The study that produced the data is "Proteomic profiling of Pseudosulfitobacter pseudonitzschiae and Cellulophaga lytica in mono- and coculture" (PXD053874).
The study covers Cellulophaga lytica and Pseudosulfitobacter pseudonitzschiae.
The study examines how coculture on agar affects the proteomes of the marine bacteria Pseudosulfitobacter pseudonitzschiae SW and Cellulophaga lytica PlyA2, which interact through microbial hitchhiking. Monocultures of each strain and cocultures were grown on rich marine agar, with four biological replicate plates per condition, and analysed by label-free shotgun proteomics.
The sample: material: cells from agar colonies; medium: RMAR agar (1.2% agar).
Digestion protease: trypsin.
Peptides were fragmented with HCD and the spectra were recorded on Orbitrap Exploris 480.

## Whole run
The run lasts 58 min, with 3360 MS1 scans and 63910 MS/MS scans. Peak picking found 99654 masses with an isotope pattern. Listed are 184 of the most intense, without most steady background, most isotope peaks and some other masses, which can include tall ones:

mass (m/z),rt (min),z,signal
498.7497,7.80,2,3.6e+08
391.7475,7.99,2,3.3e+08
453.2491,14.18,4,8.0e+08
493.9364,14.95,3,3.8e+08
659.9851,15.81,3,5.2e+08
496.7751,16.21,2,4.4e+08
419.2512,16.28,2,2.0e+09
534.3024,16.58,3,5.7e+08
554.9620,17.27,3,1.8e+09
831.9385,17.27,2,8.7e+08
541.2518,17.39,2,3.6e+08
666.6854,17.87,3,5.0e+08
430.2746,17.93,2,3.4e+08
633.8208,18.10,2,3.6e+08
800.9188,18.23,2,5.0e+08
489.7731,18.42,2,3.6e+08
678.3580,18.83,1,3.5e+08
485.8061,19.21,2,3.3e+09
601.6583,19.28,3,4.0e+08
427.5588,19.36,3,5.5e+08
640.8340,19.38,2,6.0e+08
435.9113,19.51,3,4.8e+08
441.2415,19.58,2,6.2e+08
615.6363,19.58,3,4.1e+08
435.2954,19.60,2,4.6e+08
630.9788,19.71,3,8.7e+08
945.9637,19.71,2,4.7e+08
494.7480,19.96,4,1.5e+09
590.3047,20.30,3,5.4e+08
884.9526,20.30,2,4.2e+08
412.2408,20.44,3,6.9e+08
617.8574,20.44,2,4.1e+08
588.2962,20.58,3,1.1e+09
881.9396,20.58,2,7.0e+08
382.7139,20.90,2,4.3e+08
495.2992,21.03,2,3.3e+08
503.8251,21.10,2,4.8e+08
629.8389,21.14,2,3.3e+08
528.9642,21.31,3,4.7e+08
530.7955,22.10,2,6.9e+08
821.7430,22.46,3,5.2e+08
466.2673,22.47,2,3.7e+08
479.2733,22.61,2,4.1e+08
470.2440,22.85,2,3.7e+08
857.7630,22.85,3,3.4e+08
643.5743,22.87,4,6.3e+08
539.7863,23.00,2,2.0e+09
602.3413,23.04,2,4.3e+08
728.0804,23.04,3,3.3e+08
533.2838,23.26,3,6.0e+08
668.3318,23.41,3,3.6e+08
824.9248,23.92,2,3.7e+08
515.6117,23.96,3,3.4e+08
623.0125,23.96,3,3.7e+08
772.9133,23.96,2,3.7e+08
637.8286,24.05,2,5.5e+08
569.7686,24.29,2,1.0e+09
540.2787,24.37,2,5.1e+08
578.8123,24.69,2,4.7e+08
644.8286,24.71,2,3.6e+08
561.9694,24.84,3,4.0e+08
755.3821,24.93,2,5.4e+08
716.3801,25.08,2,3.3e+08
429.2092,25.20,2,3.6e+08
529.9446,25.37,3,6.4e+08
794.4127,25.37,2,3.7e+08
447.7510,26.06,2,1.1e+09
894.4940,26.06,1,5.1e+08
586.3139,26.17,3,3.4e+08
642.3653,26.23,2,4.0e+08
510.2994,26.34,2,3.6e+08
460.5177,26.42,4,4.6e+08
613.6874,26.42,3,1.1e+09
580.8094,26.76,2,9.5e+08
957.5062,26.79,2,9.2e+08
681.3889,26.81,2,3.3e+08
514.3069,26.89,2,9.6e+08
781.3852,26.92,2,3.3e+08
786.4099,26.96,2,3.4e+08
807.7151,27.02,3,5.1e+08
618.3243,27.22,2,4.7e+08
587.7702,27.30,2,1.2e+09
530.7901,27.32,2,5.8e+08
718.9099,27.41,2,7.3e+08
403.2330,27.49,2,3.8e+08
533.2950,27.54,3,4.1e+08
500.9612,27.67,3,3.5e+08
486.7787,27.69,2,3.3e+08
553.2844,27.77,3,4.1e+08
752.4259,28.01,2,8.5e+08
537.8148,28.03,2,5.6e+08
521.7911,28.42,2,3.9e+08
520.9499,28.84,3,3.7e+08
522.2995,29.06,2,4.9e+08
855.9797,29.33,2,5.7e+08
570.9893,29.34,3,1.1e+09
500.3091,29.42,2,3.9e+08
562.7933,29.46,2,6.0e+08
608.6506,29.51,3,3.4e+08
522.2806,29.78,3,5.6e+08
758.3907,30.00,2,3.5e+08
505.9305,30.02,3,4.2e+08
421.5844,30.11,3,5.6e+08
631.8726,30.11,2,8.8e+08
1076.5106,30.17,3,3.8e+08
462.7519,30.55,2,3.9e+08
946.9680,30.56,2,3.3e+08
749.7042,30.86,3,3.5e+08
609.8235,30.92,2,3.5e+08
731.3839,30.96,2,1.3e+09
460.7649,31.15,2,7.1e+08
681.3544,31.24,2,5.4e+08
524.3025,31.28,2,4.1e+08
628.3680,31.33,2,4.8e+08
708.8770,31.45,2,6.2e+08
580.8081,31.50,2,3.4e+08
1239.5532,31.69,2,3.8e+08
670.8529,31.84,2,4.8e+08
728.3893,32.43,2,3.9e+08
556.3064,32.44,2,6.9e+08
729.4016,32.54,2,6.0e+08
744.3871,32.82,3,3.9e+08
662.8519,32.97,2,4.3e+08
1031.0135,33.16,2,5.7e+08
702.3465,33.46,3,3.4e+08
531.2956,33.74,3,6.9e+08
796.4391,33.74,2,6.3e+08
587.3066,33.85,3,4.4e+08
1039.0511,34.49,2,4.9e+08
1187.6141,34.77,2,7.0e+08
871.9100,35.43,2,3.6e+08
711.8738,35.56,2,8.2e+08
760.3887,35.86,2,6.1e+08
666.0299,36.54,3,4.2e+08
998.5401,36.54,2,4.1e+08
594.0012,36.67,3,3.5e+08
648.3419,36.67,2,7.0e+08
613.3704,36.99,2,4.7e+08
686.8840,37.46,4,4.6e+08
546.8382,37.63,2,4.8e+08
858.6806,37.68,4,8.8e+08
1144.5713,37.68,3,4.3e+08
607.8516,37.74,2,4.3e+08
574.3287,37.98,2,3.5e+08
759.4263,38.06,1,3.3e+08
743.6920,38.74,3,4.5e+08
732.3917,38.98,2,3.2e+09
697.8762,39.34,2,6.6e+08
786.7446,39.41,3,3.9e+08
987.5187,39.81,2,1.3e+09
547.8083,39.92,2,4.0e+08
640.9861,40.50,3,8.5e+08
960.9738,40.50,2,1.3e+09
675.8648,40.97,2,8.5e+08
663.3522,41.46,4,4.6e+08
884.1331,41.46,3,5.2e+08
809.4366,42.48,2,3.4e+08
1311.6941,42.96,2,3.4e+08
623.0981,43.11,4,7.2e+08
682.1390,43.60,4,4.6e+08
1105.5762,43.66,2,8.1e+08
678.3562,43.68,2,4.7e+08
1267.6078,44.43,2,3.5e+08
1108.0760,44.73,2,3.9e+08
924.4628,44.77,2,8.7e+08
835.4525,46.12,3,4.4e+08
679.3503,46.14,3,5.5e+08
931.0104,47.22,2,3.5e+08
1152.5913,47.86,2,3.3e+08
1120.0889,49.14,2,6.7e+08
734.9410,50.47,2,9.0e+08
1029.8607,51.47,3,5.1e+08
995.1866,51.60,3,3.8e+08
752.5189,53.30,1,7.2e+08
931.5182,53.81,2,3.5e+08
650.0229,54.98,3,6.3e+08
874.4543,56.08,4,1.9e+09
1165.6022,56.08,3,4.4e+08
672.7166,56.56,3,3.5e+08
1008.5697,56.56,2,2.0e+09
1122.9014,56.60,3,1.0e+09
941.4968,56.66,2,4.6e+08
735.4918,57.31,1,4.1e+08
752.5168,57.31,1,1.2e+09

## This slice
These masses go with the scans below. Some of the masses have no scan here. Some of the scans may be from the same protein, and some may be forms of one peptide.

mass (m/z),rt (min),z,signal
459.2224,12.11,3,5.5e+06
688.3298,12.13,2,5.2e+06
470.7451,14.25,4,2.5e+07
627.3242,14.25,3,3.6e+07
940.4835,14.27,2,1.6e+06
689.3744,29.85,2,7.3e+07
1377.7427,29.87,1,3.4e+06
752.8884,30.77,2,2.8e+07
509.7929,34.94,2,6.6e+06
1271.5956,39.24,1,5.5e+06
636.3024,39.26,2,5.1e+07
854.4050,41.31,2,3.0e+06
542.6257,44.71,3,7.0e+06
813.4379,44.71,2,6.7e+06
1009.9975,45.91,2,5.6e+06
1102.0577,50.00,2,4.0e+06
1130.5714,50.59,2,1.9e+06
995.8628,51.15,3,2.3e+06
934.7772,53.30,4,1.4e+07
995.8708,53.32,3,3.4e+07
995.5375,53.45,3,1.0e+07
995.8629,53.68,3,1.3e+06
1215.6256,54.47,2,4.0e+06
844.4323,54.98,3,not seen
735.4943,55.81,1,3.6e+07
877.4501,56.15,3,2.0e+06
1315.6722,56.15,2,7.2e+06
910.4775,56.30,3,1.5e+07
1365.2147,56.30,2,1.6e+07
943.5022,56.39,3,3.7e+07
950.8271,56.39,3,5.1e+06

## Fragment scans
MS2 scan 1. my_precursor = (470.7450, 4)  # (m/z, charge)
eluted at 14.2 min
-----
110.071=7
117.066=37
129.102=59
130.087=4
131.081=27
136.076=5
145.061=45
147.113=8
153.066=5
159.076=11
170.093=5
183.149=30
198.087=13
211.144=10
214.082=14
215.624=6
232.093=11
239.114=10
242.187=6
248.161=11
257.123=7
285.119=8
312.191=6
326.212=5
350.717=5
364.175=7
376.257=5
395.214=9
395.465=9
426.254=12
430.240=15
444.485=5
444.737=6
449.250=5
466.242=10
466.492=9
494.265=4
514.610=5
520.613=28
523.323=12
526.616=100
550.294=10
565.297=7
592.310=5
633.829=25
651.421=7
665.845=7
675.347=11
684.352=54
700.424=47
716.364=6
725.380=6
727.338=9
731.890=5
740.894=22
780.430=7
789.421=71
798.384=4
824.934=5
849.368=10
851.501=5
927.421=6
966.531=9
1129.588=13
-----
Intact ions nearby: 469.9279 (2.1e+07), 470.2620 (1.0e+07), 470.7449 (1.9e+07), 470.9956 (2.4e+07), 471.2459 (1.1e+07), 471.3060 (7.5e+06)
Fragment ions:
mz,ion
526.616,y13+++
789.421,y13++
129.102,y1-H2O
684.352,y11++
145.061,b2
117.066,a2
183.149,int PI-CO
131.081,int SA-CO
633.829,y10++
740.894,y12++
214.082,b3-H2O
1129.588,y9
426.254,y7++
523.323,y4
248.161,y2
232.093,b3
159.076,int SA
675.347,y11-H2O++
239.114,int TH
211.144,int PI
550.294,y14+++
466.242,precursor-H2O++++
966.531,y8
727.338,int PITHYD
466.492,precursor-NH3++++
147.113,y1
285.119,b4-H2O
565.297,y9++
651.421,y5
110.071,imm H
312.191,int PIT
851.501,y7
376.257,y3
136.076,imm Y
326.212,y5++
731.890,y12-H2O++
449.250,int PITH
824.934,y14++
494.265,y12+++
130.087,y1-NH3
Candidates:
1. SGSAPITHYDAEKFKTK | firm, 99%

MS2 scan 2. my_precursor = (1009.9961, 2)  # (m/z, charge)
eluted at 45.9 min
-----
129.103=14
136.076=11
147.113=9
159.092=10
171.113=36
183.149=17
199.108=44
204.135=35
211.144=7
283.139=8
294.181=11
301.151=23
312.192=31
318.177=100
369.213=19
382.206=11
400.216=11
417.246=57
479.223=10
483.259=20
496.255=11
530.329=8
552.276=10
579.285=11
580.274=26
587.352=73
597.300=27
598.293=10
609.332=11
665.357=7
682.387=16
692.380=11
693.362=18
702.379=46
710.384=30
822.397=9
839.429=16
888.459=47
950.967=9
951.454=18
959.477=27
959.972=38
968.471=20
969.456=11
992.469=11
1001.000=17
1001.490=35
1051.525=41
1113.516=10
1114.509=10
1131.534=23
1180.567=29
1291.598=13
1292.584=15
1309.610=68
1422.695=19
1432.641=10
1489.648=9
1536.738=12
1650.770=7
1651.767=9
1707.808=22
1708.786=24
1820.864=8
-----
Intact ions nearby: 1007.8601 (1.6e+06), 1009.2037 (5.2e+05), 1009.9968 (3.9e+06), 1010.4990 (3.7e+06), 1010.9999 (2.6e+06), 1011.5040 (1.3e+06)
Fragment ions:
mz,ion
318.177,y3
587.352,y6
1309.610,y11
417.246,y4
888.459,y8
702.379,y7
199.108,b2
1051.525,y9
959.972,y17++ M+1
171.113,a2
1001.490,precursor-NH3++
204.135,y2
312.192,b3
710.384,b7
1180.567,y10
597.300,b6
959.477,y17++
580.274,b6-NH3
1131.534,b10
301.151,y3-NH3
1707.808,y15
968.471,b9
483.259,b5
369.213,b4
1422.695,y12
693.362,b7-NH3
183.149,int PI-CO
1001.000,precursor-H2O++
682.387,a7
839.429,b8
1292.584,y11-NH3
129.103,y1-H2O
1291.598,y11-H2O
1536.738,y13
692.380,b7-H2O
294.181,b3-H2O
136.076,imm Y
496.255,int PIGNN
579.285,b6-H2O
609.332,int PIGNNI
382.206,int PIGN
400.216,y4-NH3
159.092,imm W
1114.509,b10-NH3
1432.641,b12
1113.516,b10-H2O
822.397,b8-NH3
1651.767,y14 M+1
950.967,y17-NH3++
147.113,y1
530.329,y5
1650.770,y14
211.144,int PI
Candidates:
1. TPIGNNIEEYWDGLVNGK | firm, 99%

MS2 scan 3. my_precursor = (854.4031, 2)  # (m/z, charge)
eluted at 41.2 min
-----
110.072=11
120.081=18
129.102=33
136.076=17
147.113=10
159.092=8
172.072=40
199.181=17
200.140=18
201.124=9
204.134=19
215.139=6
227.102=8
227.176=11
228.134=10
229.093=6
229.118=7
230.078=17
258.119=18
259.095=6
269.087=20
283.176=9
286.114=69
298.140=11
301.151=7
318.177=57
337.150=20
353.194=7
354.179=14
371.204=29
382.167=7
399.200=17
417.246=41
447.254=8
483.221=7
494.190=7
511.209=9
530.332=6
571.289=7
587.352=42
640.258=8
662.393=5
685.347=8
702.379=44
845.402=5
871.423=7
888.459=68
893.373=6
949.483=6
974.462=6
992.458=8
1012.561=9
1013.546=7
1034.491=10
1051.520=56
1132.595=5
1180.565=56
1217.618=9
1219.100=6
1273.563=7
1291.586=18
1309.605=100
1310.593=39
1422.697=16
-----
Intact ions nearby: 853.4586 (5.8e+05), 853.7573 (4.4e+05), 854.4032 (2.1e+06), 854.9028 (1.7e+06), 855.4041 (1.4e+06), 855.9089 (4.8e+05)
Against scan 2, the neutral mass is about 311.19 Da lighter. The peaks in common include that scan's y5, y6, y7, y8, y9, y10, y11 and y12. Shifted by that mass: scan 2's b5 to 172.072 (b2 here), b6 to 286.114 (b3 here), b7 to 399.200 (b4 here).
Fragment ions:
mz,ion
1309.605,y11
286.114,b3
888.459,y8
318.177,y3
1180.565,y10
1051.520,y9
702.379,y7
587.352,y6
417.246,y4
172.072,b2
129.102,y1-H2O
371.204,a4
269.087,b3-NH3
204.134,y2
200.140,int NI-CO
1291.586,y11-H2O
258.119,a3
399.200,b4
136.076,imm Y
1422.697,y12
228.134,int NI
147.113,y1
1034.491,y9-NH3
159.092,imm W
685.347,y7-NH3
640.258,b6-NH3
301.151,y3-NH3
530.332,y5
259.095,int EE
229.093,int NN
845.402,precursor-H2O++
Candidates:
1. GNNIEEYWDGLVNGK | firm, 99%

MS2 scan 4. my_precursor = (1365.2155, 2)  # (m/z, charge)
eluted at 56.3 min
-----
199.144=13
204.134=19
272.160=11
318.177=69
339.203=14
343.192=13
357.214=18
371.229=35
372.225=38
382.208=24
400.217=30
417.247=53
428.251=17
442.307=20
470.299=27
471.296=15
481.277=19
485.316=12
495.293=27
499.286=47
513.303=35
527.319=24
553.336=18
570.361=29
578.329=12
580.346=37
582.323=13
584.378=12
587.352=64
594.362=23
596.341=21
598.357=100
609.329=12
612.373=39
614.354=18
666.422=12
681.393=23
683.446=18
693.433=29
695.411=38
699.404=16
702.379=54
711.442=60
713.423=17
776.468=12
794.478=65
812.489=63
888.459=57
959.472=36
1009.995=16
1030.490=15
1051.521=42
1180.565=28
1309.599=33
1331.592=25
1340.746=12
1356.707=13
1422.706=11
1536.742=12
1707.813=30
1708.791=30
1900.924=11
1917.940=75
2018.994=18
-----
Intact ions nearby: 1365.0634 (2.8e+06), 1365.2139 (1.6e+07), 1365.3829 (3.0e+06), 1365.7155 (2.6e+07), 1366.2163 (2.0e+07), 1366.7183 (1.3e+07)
Relative to scan 2, this peptide measures about 710.44 Da heavier. Shared peaks include that scan's y7, y8, y9, y10, y11, y13, y15 and y17++.
Fragment ions:
mz,ion
598.357,b7
1917.940,y17
318.177,y3
794.478,b9-H2O
587.352,y6
812.489,b9
711.442,b8
888.459,y8
702.379,y7
417.247,y4
1051.521,y9
580.346,b7-H2O
959.472,y17++
371.229,int VTGL
513.303,y5-NH3
1309.599,y11
400.217,y4-NH3
1707.813,y15
693.433,b8-H2O
570.361,a7
1180.565,y10
470.299,b5
527.319,b6
382.208,int PIGN
204.134,y2
357.214,b4
683.446,a8
2018.994,y18
1009.995,y18++
339.203,b4-H2O
1356.707,precursor-NH3++
199.144,b2
1536.742,y13
272.160,int TGL
1900.924,y17-NH3
Candidates:
1. VVTGLGALTPIGNNIEEYWDGLVNGK | firm, 99%

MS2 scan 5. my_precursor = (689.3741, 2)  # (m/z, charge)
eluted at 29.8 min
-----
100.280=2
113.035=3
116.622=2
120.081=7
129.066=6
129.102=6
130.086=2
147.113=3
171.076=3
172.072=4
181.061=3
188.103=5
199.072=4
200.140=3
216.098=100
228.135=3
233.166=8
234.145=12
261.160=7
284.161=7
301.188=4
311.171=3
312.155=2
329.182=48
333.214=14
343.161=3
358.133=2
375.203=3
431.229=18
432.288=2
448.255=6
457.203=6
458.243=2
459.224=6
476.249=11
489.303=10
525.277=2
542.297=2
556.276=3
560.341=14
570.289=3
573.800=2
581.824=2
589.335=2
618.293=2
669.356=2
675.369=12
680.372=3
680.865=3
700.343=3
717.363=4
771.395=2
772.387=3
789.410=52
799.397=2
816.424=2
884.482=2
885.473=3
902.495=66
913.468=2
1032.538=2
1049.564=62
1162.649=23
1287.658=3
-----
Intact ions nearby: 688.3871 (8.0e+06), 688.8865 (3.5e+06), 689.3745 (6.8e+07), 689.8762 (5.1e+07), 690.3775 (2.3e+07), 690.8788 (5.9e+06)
Fragment ions:
mz,ion
216.098,b2
902.495,y9
1049.564,y10
789.410,y8
329.182,b3
1162.649,y11
560.341,y6
333.214,y3
234.145,y2
675.369,y7
476.249,b4
489.303,y5
233.166,int LF-CO
261.160,int LF
120.081,imm F
459.224,b4-NH3
448.255,a4
129.066,int AG
129.102,y1-H2O
188.103,a2
199.072,b2-NH3
301.188,a3
200.140,int NL-CO
772.387,y8-NH3
375.203,int NLF
228.135,int NL
680.865,precursor-NH3++
680.372,precursor-H2O++
147.113,y1
311.171,b3-H2O
343.161,int IND
885.473,y9-NH3
458.243,b4-H2O
884.482,y9-H2O
358.133,int NDAG
1032.538,y10-NH3
771.395,y8-H2O
130.086,y1-NH3
312.155,b3-NH3
581.824,y11++
589.335,b5
Candidates:
1. TNLFINDAGVVSK | firm, 99%

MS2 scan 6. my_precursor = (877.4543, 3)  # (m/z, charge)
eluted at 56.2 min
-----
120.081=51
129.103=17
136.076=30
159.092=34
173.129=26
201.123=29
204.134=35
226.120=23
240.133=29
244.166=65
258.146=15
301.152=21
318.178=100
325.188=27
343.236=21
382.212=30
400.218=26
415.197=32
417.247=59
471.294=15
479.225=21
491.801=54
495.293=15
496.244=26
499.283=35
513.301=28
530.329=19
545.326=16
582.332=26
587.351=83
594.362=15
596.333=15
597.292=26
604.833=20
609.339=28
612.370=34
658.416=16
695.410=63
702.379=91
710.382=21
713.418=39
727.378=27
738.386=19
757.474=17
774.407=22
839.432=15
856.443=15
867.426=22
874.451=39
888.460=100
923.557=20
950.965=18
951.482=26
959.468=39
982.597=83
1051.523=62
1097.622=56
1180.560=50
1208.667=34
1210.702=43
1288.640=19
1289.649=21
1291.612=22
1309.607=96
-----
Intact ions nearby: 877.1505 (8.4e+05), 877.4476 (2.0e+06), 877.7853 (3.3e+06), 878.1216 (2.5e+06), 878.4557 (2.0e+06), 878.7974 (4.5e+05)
Relative to scan 4, this peptide measures about 99.08 Da lighter. Recurring here: scan 4's y4, y6, y7, y8, y9, y10, y11 and y17++. Moved by the same mass: that scan's b4 to 258.146 (b3 here), b7 to 499.283 (b6 here), b8 to 612.370 (b7 here), b9 to 713.418 (b8 here).
Fragment ions:
mz,ion
888.460,y8
318.178,y3
1309.607,y11
702.379,y7
587.351,y6
695.410,b8-H2O
1051.523,y9
417.247,y4
1180.560,y10
959.468,y17++
713.418,b8
204.134,y2
499.283,b6
612.370,b7
1208.667,b13
159.092,imm W
382.212,int PIGN
136.076,imm Y
201.123,b2
240.133,b3-H2O
609.339,int PIGNNI
513.301,y5-NH3
173.129,a2
400.218,y4-NH3
1291.612,y11-H2O
301.152,y3-NH3
923.557,b10
530.329,y5
950.965,y17-NH3++
129.103,y1-H2O
594.362,b7-H2O
258.146,b3
471.294,a6
Candidates:
1. VTGLGALTPIGNNIEEYWDGLVNGK | firm, 99%

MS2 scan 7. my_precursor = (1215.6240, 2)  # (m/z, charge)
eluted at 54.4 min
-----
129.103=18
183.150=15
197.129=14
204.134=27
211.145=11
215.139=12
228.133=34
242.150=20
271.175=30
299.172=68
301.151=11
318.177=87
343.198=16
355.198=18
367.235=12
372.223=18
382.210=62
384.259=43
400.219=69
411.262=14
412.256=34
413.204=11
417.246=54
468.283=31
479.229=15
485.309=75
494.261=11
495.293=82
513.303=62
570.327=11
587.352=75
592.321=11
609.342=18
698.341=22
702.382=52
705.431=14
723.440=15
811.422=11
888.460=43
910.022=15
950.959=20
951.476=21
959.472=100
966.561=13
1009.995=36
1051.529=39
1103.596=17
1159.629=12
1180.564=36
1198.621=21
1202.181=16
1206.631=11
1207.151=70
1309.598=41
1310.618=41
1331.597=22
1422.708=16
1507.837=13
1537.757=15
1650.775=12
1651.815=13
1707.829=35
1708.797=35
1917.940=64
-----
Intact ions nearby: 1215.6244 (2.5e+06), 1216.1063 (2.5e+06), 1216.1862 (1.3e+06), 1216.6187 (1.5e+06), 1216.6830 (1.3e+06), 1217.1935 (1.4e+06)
Relative to scan 6, the neutral mass is about 200.11 Da lighter. The peaks in common include scan 6's y4, y6, y7, y8, y9, y10, y11 and y17++. Shifted by that mass: that scan's b6 to 299.172 (b4 here), b7 to 412.256 (b5 here), b8 to 513.303 (b6 here), b10 to 723.440 (b8 here).
Fragment ions:
mz,ion
959.472,y17++
318.177,y3
495.293,b6-H2O
485.309,a6
587.352,y6
400.219,y4-NH3
299.172,b4
1917.940,y17
382.210,int PIGN
513.303,b6
417.246,y4
702.382,y7
384.259,a5
888.460,y8
1309.598,y11
1051.529,y9
1009.995,y18++
1180.564,y10
228.133,b3
412.256,b5
271.175,a4
204.134,y2
950.959,y17-NH3++
242.150,int LGA
129.103,y1-H2O
343.198,int GALT
723.440,b8
183.150,int PI-CO
705.431,b8-H2O
197.129,int LT-H2O
1650.775,y14
215.139,int LT
301.151,y3-NH3
570.327,y6-NH3
211.145,int PI
Candidates:
1. GLGALTPIGNNIEEYWDGLVNGK | firm, 99%

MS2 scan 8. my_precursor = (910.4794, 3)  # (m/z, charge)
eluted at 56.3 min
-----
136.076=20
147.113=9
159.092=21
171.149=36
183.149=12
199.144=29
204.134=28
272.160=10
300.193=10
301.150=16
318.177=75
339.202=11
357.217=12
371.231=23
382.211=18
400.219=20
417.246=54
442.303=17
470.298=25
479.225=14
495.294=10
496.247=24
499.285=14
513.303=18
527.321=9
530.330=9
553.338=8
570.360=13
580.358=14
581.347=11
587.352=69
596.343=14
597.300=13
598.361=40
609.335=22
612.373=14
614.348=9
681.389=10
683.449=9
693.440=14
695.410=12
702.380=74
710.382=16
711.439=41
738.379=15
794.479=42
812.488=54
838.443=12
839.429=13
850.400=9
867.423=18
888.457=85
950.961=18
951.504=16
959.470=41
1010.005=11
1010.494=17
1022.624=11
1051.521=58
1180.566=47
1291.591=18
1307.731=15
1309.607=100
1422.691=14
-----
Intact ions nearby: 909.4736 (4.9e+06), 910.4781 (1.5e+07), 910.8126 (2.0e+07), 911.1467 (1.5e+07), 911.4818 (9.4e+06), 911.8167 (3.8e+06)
The same neutral mass as scan 4, in a different charge state and at about the same time. Recurring here: that scan's y6, y7, y8, y9, y10, y11, y17++ and y18++.
Fragment ions:
mz,ion
1309.607,y11
888.457,y8
318.177,y3
702.380,y7
587.352,y6
1051.521,y9
812.488,b9
417.246,y4
1180.566,y10
794.479,b9-H2O
711.439,b8
959.470,y17++
598.361,b7
171.149,a2
199.144,b2
204.134,y2
470.298,b5
371.231,int VTGL
609.335,int PIGNNI
159.092,imm W
400.219,y4-NH3
136.076,imm Y
950.961,y17-NH3++
382.211,int PIGN
1291.591,y11-H2O
513.303,y5-NH3
442.303,a5
301.150,y3-NH3
1307.731,b14
1422.691,y12
570.360,a7
357.217,b4
1022.624,b11
339.202,b4-H2O
1010.005,y18++
300.193,b3
272.160,int TGL
683.449,a8
527.321,b6
530.330,y5
147.113,y1
Candidates:
1. VVTGLGALTPIGNNIEEYWDGLVNGK | firm, 99%

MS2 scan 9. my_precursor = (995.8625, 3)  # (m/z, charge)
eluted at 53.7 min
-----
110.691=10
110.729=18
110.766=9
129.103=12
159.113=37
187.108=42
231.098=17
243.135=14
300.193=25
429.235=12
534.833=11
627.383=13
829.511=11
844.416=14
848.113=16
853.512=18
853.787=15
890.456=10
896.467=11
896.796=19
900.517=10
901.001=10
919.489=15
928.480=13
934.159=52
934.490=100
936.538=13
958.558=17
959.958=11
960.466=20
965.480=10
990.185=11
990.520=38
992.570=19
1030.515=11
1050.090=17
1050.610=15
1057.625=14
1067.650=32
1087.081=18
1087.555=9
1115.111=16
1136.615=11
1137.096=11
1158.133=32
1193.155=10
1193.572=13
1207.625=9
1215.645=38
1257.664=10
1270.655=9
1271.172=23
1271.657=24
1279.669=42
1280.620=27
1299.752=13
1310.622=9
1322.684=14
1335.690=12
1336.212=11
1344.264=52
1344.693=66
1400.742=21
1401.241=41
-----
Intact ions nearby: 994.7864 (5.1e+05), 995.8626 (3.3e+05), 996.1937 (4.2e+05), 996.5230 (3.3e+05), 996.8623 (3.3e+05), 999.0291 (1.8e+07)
Fragment ions: -
Candidates: no reliable match

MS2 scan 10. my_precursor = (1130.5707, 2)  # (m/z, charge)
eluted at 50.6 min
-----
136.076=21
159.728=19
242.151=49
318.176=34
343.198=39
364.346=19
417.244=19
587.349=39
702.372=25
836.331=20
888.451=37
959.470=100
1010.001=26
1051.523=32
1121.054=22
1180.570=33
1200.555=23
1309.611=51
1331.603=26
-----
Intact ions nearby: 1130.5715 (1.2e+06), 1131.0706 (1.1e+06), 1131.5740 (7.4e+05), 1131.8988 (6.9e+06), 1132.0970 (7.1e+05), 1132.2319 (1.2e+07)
Compared with scan 7, the neutral mass is about 170.11 Da lighter. Shared peaks include that scan's y6, y7, y8, y9, y10, y11, y17++ and y18++. Shifted by that mass: that scan's b5 to 242.151 (b3 here), b6 to 343.198 (b4 here).
Fragment ions:
mz,ion
959.470,y17++
1309.611,y11
242.151,b3
343.198,b4
587.349,y6
888.451,y8
318.176,y3
1180.570,y10
1051.523,y9
1010.001,y18++
702.372,y7
136.076,imm Y
417.244,y4
Candidates:
1. GALTPIGNNIEEYWDGLVNGK | firm, 99%

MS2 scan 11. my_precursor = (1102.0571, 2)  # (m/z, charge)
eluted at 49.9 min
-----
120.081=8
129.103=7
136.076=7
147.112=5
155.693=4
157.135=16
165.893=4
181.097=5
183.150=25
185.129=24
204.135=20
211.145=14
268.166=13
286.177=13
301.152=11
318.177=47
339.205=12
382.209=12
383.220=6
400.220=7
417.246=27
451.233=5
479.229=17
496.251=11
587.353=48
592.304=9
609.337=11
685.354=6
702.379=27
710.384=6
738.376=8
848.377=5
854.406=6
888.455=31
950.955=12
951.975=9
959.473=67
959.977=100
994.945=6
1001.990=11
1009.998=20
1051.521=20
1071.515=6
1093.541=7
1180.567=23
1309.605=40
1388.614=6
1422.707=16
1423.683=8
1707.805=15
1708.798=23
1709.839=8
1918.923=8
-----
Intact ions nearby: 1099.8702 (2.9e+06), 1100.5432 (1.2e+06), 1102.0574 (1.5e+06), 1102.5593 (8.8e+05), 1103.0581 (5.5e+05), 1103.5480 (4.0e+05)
Relative to scan 10, this peptide measures about 57.03 Da lighter. Shared peaks include that scan's y6, y7, y8, y9, y10, y11, y17++ and y18++. Shifted by that mass: scan 10's b3 to 185.129 (b2 here), b4 to 286.177 (b3 here).
Fragment ions:
mz,ion
959.977,y17++ M+1
959.473,y17++
587.353,y6
318.177,y3
1309.605,y11
888.455,y8
702.379,y7
417.246,y4
183.150,int PI-CO
185.129,b2
1708.798,y15 M+1
1180.567,y10
1009.998,y18++
204.135,y2
1051.521,y9
157.135,a2
1422.707,y12
1707.805,y15
211.145,int PI
268.166,b3-H2O
286.177,b3
382.209,int PIGN
950.955,y17-NH3++
301.152,y3-NH3
496.251,int PIGNN
609.337,int PIGNNI
136.076,imm Y
1093.541,precursor-NH3++
400.220,y4-NH3
129.103,y1-H2O
685.354,y7-NH3
854.406,y15++
147.112,y1
Candidates:
1. ALTPIGNNIEEYWDGLVNGK | firm, 99%

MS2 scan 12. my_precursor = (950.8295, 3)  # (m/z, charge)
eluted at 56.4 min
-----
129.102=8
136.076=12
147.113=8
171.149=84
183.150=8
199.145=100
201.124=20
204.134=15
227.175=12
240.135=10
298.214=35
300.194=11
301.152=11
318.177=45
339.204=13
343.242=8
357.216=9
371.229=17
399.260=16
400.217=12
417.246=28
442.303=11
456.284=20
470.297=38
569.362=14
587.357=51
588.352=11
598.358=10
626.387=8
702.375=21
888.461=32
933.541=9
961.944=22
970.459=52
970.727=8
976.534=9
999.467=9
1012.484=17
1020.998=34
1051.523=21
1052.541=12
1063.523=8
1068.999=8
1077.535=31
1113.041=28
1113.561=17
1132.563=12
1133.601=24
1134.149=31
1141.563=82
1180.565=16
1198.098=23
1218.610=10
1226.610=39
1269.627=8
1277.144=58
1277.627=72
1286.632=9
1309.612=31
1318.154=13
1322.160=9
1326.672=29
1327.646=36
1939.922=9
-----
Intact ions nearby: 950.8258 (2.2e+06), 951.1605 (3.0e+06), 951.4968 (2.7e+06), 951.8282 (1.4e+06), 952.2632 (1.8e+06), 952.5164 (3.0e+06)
Against scan 4, the neutral mass is about 121.05 Da heavier. Shared peaks include that scan's y2, y3, y4, y6, y7, y8, y9 and y10.
Fragment ions:
mz,ion
199.145,b2
171.149,a2
1141.563,y21++
1277.144,y24++
970.459,y17++
587.357,y6
318.177,y3
1226.610,y23++
298.214,b3
1020.998,y18++
888.461,y8
1077.535,y19++
1326.672,y25++
1113.041,y20++
417.246,y4
1198.098,y22++
961.944,y17-NH3++
1051.523,y9
702.375,y7
456.284,b5
201.124,int VT
371.229,int VTGL
1012.484,y18-NH3++
399.260,b4
1180.565,y10
204.134,y2
569.362,b6
1318.154,y25-NH3++
1132.563,y21-H2O++
136.076,imm Y
400.217,y4-NH3
300.194,int VVT
301.152,y3-NH3
1939.922,y17
357.216,int VVTG
129.102,y1-H2O
626.387,b7
147.113,y1
Candidates:
1. VVVTGLGALTPIGNNIEEYWDGLVNGK, carrying a sodium ion in place of a proton (+21.982 Da) at an undetermined site | good, 90%

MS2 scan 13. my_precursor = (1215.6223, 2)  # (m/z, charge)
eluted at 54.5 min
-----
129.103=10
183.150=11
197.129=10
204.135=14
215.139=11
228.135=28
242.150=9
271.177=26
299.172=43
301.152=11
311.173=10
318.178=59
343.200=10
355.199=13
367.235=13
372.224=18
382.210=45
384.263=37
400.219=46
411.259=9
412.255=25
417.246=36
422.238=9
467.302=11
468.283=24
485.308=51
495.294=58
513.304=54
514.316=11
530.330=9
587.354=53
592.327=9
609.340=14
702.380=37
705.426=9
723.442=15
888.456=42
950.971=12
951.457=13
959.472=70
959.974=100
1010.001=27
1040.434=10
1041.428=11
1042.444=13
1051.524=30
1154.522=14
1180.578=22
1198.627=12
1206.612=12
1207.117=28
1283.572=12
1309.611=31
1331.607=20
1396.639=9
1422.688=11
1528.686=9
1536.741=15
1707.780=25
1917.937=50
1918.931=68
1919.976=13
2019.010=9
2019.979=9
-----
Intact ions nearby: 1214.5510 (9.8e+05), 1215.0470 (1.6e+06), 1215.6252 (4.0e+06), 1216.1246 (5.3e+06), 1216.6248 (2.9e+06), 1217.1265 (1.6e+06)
The same precursor as scan 7 and at about the same time. The peaks in common include scan 7's y7, y8, y9, y10, y11, y17, y17++ and y18++.
Fragment ions:
mz,ion
959.974,y17++ M+1
959.472,y17++
1918.931,y17 M+1
318.178,y3
495.294,b6-H2O
513.304,b6
587.354,y6
485.308,a6
1917.937,y17
400.219,y4-NH3
382.210,int PIGN
299.172,b4
888.456,y8
702.380,y7
384.263,a5
417.246,y4
1309.611,y11
1051.524,y9
228.135,b3
1207.117,precursor-NH3++
1010.001,y18++
271.177,a4
412.255,b5
1180.578,y10
723.442,b8
1536.741,y13
204.135,y2
609.340,int PIGNNI
1206.612,precursor-H2O++
950.971,y17-NH3++
215.139,int LT
1422.688,y12
301.152,y3-NH3
197.129,int LT-H2O
129.103,y1-H2O
343.200,int GALT
705.426,b8-H2O
242.150,int LGA
2019.010,y18
530.330,y5
Candidates:
1. GLGALTPIGNNIEEYWDGLVNGK | firm, 99%

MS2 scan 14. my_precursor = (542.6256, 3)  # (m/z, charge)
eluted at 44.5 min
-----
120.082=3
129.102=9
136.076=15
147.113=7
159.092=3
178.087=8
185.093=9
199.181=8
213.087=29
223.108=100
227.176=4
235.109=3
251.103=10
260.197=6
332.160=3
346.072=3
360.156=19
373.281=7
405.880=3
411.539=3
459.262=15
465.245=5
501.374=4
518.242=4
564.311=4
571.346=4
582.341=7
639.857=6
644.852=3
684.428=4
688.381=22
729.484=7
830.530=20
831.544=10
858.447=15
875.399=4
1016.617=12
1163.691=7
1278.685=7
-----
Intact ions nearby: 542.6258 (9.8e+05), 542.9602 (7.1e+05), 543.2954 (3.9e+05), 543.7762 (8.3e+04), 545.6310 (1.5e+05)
Fragment ions:
mz,ion
223.108,a2
213.087,int PD
688.381,y11++
830.530,y7
360.156,int PDF
136.076,imm Y
1016.617,y8
251.103,b2
185.093,int PD-CO
129.102,y1-H2O
199.181,int LL-CO
147.113,y1
582.341,y9++
373.281,y3
1278.685,y10
1163.691,y9
729.484,y6
639.857,y10++
260.197,y2
227.176,int LL
501.374,y4
159.092,imm W
120.082,imm F
Candidates:
1. SYPDFWTDLKLLK | firm, 99%

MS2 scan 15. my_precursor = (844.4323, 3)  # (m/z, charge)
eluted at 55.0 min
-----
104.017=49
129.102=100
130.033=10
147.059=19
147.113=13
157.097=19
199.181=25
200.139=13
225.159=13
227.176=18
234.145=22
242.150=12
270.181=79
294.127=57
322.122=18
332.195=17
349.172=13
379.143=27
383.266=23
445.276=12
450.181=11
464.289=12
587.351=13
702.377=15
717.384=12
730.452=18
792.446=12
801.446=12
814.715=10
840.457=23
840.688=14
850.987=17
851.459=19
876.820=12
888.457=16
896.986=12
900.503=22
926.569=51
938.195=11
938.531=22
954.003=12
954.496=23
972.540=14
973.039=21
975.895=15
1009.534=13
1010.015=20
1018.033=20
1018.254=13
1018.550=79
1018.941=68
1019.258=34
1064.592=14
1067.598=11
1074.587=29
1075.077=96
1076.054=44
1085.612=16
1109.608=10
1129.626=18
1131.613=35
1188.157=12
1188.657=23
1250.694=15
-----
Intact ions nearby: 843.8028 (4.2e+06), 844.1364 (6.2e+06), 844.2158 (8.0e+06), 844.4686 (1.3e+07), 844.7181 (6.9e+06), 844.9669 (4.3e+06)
Compared with scan 6, the neutral mass is about 99.07 Da lighter. Shared peaks include scan 6's y6, y7 and y8.
Fragment ions:
mz,ion
129.102,y1-H2O
888.457,y8
702.377,y7
587.351,y6
147.113,y1
Candidates:
1. TGLGALTPIGNNIEEYWDGLVNGK | tentative, 60%

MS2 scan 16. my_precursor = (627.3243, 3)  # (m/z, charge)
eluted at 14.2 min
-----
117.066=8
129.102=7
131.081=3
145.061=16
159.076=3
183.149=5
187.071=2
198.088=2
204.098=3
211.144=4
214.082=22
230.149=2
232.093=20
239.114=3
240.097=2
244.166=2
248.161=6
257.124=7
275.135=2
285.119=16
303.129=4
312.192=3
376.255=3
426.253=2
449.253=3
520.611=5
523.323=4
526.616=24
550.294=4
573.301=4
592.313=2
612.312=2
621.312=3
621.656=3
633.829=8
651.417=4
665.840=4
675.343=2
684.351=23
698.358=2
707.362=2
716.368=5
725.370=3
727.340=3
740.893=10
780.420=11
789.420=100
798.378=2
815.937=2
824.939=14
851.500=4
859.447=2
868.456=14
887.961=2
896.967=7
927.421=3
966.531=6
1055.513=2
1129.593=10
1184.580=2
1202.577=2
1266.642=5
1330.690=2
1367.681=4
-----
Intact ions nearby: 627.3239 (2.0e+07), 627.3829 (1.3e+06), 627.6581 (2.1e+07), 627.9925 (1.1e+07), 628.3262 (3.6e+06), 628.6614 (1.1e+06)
The same neutral mass as scan 1, at another charge and at about the same time. Recurring here: that scan's y8, y9, y10++, y11++, y12++, y13++, y14++ and y14+++.
Fragment ions:
mz,ion
789.420,y13++
684.351,y11++
214.082,b3-H2O
232.093,b3
285.119,b4-H2O
145.061,b2
868.456,y15++
824.939,y14++
780.420,y13-H2O++
1129.593,y9
740.893,y12++
633.829,y10++
117.066,a2
129.102,y1-H2O
896.967,y16++
248.161,y2
966.531,y8
183.149,int PI-CO
1266.642,y10
303.129,b4
1367.681,y11
523.323,y4
550.294,y14+++
851.500,y7
211.144,int PI
651.417,y5
621.656,precursor-NH3+++
449.253,int PITH
621.312,precursor-H2O+++
204.098,a3
159.076,int SA
131.081,int SA-CO
727.340,int PITHYD
239.114,int TH
312.192,int PIT
376.255,y3
675.343,y11-H2O++
275.135,a4
815.937,y14-H2O++
612.312,int PITHY
187.071,int DA
230.149,y2-H2O
426.253,y7++
859.447,y15-H2O++
887.961,y16-H2O++
Candidates:
1. SGSAPITHYDAEKFKTK | firm, 99%

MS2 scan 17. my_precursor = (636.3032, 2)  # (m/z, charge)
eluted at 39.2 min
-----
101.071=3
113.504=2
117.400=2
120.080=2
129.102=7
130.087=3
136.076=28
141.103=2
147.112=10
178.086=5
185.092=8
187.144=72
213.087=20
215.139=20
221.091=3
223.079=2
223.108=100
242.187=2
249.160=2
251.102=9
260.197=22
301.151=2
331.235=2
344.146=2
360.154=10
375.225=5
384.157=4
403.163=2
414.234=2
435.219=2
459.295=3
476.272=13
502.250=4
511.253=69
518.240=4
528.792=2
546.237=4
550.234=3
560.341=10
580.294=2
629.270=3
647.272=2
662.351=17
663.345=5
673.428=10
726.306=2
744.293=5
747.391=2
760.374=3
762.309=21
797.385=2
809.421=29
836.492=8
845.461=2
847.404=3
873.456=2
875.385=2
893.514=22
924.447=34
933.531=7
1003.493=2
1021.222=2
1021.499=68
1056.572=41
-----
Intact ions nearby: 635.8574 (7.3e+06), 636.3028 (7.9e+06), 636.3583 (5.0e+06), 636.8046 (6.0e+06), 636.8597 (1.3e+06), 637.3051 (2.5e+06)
Against scan 14, the neutral mass is about 354.26 Da lighter. The peaks in common include that scan's b2, y1 and y2. Shifted by that mass, divided by the ion's charge: scan 14's y6 to 375.225 (y3 here), y7 to 476.272 (y4 here), y8 to 662.351 (y5 here), y9 to 809.421 (y6 here), y11++ to 511.253 (y8++ here).
Fragment ions:
mz,ion
223.108,a2
511.253,y8++
1021.499,y8
924.447,y7
809.421,y6
136.076,imm Y
260.197,y2
762.309,int PDFWTD
213.087,int PD
662.351,y5
476.272,y4
147.112,y1
360.154,int PDF
251.102,b2
185.092,int PD-CO
129.102,y1-H2O
375.225,y3
502.250,y8-H2O++
546.237,int PDFW
130.087,y1-NH3
550.234,int DFWT
1003.493,y8-H2O
242.187,y2-H2O
120.080,imm F
403.163,int WTD
Candidates:
1. SYPDFWTDLK | firm, 99%

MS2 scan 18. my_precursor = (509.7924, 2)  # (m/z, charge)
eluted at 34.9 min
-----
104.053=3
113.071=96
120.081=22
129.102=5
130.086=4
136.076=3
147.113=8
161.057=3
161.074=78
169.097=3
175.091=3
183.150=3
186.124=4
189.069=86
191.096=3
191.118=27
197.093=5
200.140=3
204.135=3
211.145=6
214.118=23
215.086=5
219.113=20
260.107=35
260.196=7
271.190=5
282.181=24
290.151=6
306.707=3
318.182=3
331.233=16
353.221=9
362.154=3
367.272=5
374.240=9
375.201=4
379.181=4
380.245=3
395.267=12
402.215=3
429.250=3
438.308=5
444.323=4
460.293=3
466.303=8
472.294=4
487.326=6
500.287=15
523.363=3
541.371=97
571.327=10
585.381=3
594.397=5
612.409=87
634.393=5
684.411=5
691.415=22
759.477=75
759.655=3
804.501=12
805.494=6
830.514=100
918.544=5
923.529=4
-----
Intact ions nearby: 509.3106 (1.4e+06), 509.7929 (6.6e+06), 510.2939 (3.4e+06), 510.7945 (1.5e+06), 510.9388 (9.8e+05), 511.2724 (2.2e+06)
Fragment ions:
mz,ion
830.514,y8
541.371,y5
612.409,y6
189.069,b2
161.074,a2
759.477,y7
260.107,b3
191.118,int AF-CO
282.181,int APL
120.081,imm F
219.113,int AF
331.233,y3
395.267,int PLAL
353.221,int APLA
147.113,y1
260.196,y2
211.145,int PL
290.151,int AFA
129.102,y1-H2O
271.190,y5++
444.323,y4
130.086,y1-NH3
380.245,y7++
183.150,int PL-CO
169.097,int AP
306.707,y6++
104.053,imm M
429.250,int FAPL
Candidates:
1. GMAFAPLALK | firm, 99%

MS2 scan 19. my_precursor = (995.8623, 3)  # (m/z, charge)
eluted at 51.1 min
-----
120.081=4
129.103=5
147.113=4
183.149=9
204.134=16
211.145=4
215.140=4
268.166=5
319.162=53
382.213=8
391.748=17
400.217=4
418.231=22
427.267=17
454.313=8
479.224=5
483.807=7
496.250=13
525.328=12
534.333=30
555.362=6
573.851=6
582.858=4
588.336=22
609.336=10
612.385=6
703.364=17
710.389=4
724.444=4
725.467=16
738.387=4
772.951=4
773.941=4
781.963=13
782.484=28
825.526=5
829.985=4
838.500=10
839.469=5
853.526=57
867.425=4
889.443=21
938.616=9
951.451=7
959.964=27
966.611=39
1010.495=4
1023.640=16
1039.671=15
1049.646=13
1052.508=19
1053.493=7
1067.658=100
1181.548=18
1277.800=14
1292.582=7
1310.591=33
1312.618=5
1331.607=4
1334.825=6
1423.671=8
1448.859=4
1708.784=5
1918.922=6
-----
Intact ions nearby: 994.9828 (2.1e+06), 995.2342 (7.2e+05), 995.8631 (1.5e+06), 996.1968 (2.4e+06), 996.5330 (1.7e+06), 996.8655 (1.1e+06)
Fragment ions:
mz,ion
1067.658,b11
853.526,b9
319.162,y3
966.611,b10
1310.591,y11
534.333,b11++
782.484,b8
959.964,y17++
418.231,y4
588.336,y6
889.443,y8
1052.508,y9
1181.548,y10
391.748,b8++
703.364,y7
427.267,b9++
204.134,y2
725.467,b7
1039.671,a11
1277.800,b13
1049.646,b11-H2O
496.250,int PIGNN
781.963,b16++
525.328,b11-H2O++
838.500,b17++
609.336,int PIGNNI
183.149,int PI-CO
938.616,a10
1423.671,y12
454.313,b4
951.451,y17-NH3++
483.807,b10++
1292.582,y11-H2O
1918.922,y17
573.851,b12-H2O++
612.385,b6
555.362,b5
1334.825,b14
268.166,int PIG
1708.784,y15
129.103,y1-H2O
825.526,a9
400.217,y4-H2O
147.113,y1
772.951,b16-H2O++
211.145,int PI
582.858,b12++
1448.859,b15
829.985,b17-NH3++
215.140,int LT
1010.495,y18++
Candidates:
1. RVVVTGLGALTPIGNNIEEYWDGLVN[+0.9840]GK | firm, 99%

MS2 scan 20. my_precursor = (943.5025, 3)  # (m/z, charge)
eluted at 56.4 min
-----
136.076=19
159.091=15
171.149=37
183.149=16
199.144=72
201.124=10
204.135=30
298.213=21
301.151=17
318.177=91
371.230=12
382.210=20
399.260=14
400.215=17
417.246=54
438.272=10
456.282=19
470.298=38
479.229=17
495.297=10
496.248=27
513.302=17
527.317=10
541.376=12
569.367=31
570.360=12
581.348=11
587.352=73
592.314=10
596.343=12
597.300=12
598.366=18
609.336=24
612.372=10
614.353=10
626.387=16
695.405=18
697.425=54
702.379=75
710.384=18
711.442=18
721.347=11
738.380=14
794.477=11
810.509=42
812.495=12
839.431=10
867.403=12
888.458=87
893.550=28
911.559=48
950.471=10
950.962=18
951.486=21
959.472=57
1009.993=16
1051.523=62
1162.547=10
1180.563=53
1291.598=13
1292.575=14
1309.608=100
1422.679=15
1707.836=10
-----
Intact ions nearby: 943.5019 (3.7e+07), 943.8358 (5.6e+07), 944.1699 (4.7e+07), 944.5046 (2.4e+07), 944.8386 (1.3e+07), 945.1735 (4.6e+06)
Against scan 12, this peptide measures about 21.98 Da lighter. Shared peaks include scan 12's y2, y3, y4, y6, y7, y8, y9 and y10. Moved by the same mass, divided by the ion's charge: that scan's y17++ to 959.472, y18++ to 1009.993.
Fragment ions:
mz,ion
1309.608,y11
318.177,y3
888.458,y8
702.379,y7
587.352,y6
199.144,b2
1051.523,y9
959.472,y17++
697.425,b8
417.246,y4
1180.563,y10
911.559,b10
810.509,b9
171.149,a2
569.367,b6
204.135,y2
893.550,b10-H2O
609.336,int PIGNNI
298.213,b3
382.210,int PIGN
456.282,b5
136.076,imm Y
950.962,y17-NH3++
400.215,y4-NH3
513.302,y5-NH3
301.151,y3-NH3
1009.993,y18++
626.387,b7
159.091,imm W
1422.679,y12
1292.575,y11-NH3
399.260,b4
1291.598,y11-H2O
371.230,int VTGL
438.272,b5-H2O
201.124,int VT
1162.547,y10-H2O
950.471,y17-H2O++
Candidates:
1. VVVTGLGALTPIGNNIEEYWDGLVNGK | firm, 99%

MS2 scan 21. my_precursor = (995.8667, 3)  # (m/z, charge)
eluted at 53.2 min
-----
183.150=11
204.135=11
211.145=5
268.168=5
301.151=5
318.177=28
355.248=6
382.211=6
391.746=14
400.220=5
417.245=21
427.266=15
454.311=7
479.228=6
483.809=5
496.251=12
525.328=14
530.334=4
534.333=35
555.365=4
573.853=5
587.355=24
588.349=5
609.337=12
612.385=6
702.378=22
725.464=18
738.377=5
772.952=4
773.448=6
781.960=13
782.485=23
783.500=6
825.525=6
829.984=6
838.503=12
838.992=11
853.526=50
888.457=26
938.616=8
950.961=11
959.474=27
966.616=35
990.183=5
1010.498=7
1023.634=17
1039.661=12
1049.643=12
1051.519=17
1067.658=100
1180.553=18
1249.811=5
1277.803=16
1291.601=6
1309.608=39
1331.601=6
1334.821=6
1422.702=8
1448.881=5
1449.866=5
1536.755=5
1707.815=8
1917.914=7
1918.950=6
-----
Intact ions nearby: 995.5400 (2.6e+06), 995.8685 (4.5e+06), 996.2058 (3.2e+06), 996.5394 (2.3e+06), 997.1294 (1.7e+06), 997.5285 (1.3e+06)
Fragment ions:
mz,ion
1067.658,b11
853.526,b9
1309.608,y11
966.616,b10
534.333,b11++
318.177,y3
959.474,y17++
888.457,y8
587.355,y6
782.485,b8
702.378,y7
417.245,y4
725.464,b7
1180.553,y10
1051.519,y9
1277.803,b13
427.266,b9++
391.746,b8++
525.328,b11-H2O++
781.960,b16++
496.251,int PIGNN
1039.661,a11
609.337,int PIGNNI
838.503,b17++
1049.643,b11-H2O
183.150,int PI-CO
950.961,y17-NH3++
204.135,y2
1422.702,y12
938.616,a10
1707.815,y15
454.311,b4
1917.914,y17
382.211,int PIGN
1334.821,b14
612.385,b6
355.248,b3
1291.601,y11-H2O
773.448,b16-NH3++
829.984,b17-NH3++
211.145,int PI
268.168,int PIG
301.151,y3-NH3
1448.881,b15
483.809,b10++
573.853,b12-H2O++
400.220,y4-NH3
1536.755,y13
772.952,b16-H2O++
530.334,y5
555.365,b5
Candidates:
1. RVVVTGLGALTPIGNNIEEYWDGLVNGK selected as M+1 | firm, 99%

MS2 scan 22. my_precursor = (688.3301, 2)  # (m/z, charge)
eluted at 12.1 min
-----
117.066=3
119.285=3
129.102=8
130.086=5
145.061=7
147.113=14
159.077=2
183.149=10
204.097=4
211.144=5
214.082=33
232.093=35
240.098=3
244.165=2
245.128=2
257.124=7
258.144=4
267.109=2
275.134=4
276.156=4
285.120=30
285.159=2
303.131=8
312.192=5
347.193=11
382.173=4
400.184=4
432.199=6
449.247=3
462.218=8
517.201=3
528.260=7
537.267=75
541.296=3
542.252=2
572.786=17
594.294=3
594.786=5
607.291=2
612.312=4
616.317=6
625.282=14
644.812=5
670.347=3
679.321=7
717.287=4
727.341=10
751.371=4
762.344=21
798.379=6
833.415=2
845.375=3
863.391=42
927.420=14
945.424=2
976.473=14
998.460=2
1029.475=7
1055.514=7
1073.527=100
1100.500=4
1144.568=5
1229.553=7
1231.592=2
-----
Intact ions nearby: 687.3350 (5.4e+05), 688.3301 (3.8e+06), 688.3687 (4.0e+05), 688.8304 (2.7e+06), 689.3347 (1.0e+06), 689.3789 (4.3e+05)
Against scan 1, the neutral mass is about 504.31 Da lighter. The peaks in common include scan 1's b2, b3 and y1. Shifted by that mass, divided by the ion's charge: scan 1's y7 to 347.193 (y3 here), y8 to 462.218 (y4 here), y9 to 625.282 (y5 here), y11++ to 432.199 (y7++ here), y13++ to 537.267 (y9++ here).
Fragment ions:
mz,ion
1073.527,y9
537.267,y9++
863.391,y7
232.093,b3
214.082,b3-H2O
285.120,b4-H2O
762.344,y6
572.786,y10++
976.473,y8
625.282,y5
147.113,y1
347.193,y3
183.149,int PI-CO
727.341,int PITHYD
303.131,b4
462.218,y4
129.102,y1-H2O
1229.553,b12
145.061,b2
679.321,precursor-H2O++
528.260,y9-H2O++
1055.514,y9-H2O
1029.475,b10
432.199,y7++
211.144,int PI
644.812,y12++
1144.568,y10
130.086,y1-NH3
312.192,int PIT
612.312,int PITHY
382.173,b5-H2O
1100.500,b11
258.144,y2-H2O
400.184,b5
204.097,a3
275.134,a4
276.156,y2
751.371,b8
117.066,a2
845.375,y7-H2O
517.201,int THYD
607.291,y11-H2O++
159.077,int SA
1231.592,y11
Candidates:
1. SGSAPITHYDAEK | firm, 99%

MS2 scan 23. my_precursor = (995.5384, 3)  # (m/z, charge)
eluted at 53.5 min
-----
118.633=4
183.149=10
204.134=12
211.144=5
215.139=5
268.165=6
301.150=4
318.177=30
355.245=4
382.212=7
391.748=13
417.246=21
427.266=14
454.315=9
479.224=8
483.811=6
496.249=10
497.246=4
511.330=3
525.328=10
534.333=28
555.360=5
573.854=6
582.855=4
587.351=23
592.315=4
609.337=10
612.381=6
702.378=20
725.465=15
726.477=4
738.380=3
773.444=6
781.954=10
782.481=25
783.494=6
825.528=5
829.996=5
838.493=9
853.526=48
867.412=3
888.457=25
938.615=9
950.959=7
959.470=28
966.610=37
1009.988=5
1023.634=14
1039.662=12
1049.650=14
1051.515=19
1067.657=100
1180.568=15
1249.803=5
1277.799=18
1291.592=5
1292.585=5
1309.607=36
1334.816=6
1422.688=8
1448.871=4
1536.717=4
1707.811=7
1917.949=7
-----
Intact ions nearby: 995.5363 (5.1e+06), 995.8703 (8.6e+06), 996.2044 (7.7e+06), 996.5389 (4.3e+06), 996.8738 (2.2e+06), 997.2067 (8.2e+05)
Relative to scan 19, this peptide measures about 0.97 Da lighter. The peaks in common include scan 19's b11++, b12++, b13, b14, b15, b16++, b17++ and y2. Moved by the same mass: that scan's y6 to 587.351, y7 to 702.378, y8 to 888.457, y9 to 1051.515, y10 to 1180.568.
Fragment ions:
mz,ion
1067.657,b11
853.526,b9
966.610,b10
1309.607,y11
318.177,y3
534.333,b11++
959.470,y17++
888.457,y8
782.481,b8
587.351,y6
417.246,y4
702.378,y7
1051.515,y9
1277.799,b13
1180.568,y10
725.465,b7
427.266,b9++
1049.650,b11-H2O
391.748,b8++
1039.662,a11
204.134,y2
781.954,b16++
525.328,b11-H2O++
609.337,int PIGNNI
496.249,int PIGNN
183.149,int PI-CO
838.493,b17++
454.315,b4
938.615,a10
1422.688,y12
1917.949,y17
950.959,y17-NH3++
1707.811,y15
612.381,b6
1334.816,b14
573.854,b12-H2O++
773.444,b16-NH3++
483.811,b10++
268.165,int PIG
1249.803,a13
215.139,int LT
555.360,b5
1009.988,y18++
1292.585,y11-NH3
1291.592,y11-H2O
211.144,int PI
825.528,a9
301.150,y3-NH3
1536.717,y13
355.245,b3
582.855,b12++
1448.871,b15
Candidates:
1. RVVVTGLGALTPIGNNIEEYWDGLVNGK | firm, 99%

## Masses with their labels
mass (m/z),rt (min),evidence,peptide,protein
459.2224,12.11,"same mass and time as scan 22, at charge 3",SGSAPITHYDAEK,3-oxoacyl-[acyl-carrier-protein] synthase 2 (F0RGQ2)
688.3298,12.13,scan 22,SGSAPITHYDAEK,3-oxoacyl-[acyl-carrier-protein] synthase 2 (F0RGQ2)
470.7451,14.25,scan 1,SGSAPITHYDAEKFKTK,3-oxoacyl-[acyl-carrier-protein] synthase 2 (F0RGQ2)
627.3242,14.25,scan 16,SGSAPITHYDAEKFKTK,3-oxoacyl-[acyl-carrier-protein] synthase 2 (F0RGQ2)
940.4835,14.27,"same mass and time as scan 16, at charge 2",SGSAPITHYDAEKFKTK,3-oxoacyl-[acyl-carrier-protein] synthase 2 (F0RGQ2)
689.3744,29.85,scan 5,TNLFINDAGVVSK,aroA
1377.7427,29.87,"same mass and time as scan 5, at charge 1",TNLFINDAGVVSK,aroA
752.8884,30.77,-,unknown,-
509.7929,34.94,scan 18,GMAFAPLALK,aroA
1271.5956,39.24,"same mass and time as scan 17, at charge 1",SYPDFWTDLK,aroA
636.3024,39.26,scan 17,SYPDFWTDLK,aroA
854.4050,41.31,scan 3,GNNIEEYWDGLVNGK,3-oxoacyl-[acyl-carrier-protein] synthase 2 (F0RGQ2)
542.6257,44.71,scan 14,SYPDFWTDLKLLK,aroA
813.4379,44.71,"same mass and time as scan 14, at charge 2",SYPDFWTDLKLLK,aroA
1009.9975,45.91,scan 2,TPIGNNIEEYWDGLVNGK,3-oxoacyl-[acyl-carrier-protein] synthase 2 (F0RGQ2)
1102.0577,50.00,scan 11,ALTPIGNNIEEYWDGLVNGK,3-oxoacyl-[acyl-carrier-protein] synthase 2 (F0RGQ2)
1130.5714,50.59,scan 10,GALTPIGNNIEEYWDGLVNGK,3-oxoacyl-[acyl-carrier-protein] synthase 2 (F0RGQ2)
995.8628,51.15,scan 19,RVVVTGLGALTPIGNNIEEYWDGLVN[+0.9840]GK,3-oxoacyl-[acyl-carrier-protein] synthase 2 (F0RGQ2)
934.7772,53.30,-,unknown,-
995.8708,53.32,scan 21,RVVVTGLGALTPIGNNIEEYWDGLVNGK selected as M+1,3-oxoacyl-[acyl-carrier-protein] synthase 2 (F0RGQ2)
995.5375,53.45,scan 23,RVVVTGLGALTPIGNNIEEYWDGLVNGK,3-oxoacyl-[acyl-carrier-protein] synthase 2 (F0RGQ2)
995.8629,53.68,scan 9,unknown,-
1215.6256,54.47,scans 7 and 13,GLGALTPIGNNIEEYWDGLVNGK,3-oxoacyl-[acyl-carrier-protein] synthase 2 (F0RGQ2)
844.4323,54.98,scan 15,TGLGALTPIGNNIEEYWDGLVNGK (uncertain),"3-oxoacyl-[acyl-carrier-protein] synthase 2 (F0RGQ2), if the peptide is right"
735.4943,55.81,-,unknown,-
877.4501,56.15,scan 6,VTGLGALTPIGNNIEEYWDGLVNGK,3-oxoacyl-[acyl-carrier-protein] synthase 2 (F0RGQ2)
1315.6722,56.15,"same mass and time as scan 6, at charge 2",VTGLGALTPIGNNIEEYWDGLVNGK,3-oxoacyl-[acyl-carrier-protein] synthase 2 (F0RGQ2)
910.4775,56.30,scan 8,VVTGLGALTPIGNNIEEYWDGLVNGK,3-oxoacyl-[acyl-carrier-protein] synthase 2 (F0RGQ2)
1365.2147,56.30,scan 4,VVTGLGALTPIGNNIEEYWDGLVNGK,3-oxoacyl-[acyl-carrier-protein] synthase 2 (F0RGQ2)
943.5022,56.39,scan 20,VVVTGLGALTPIGNNIEEYWDGLVNGK,3-oxoacyl-[acyl-carrier-protein] synthase 2 (F0RGQ2)
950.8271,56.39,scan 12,VVVTGLGALTPIGNNIEEYWDGLVNGK + a sodium ion in place of a proton (+21.982 Da) (site open),3-oxoacyl-[acyl-carrier-protein] synthase 2 (F0RGQ2)

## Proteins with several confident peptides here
- Scans 1, 2, 3, 4, 6, 7, 8, 10, 11, 12, 13, 16, 19, 20, 21, 22 and 23: 11 peptides of 3-oxoacyl-[acyl-carrier-protein] synthase 2 (Celly_1253, F0RGQ2). These scans cover residues 5-49 of its 416 residues. Scan 15 may belong here too.
- Scans 5, 14, 17 and 18: 4 peptides of 3-phosphoshikimate 1-carboxyvinyltransferase (aroA, F0RDQ4). These scans cover residues 368-403 of its 409 residues.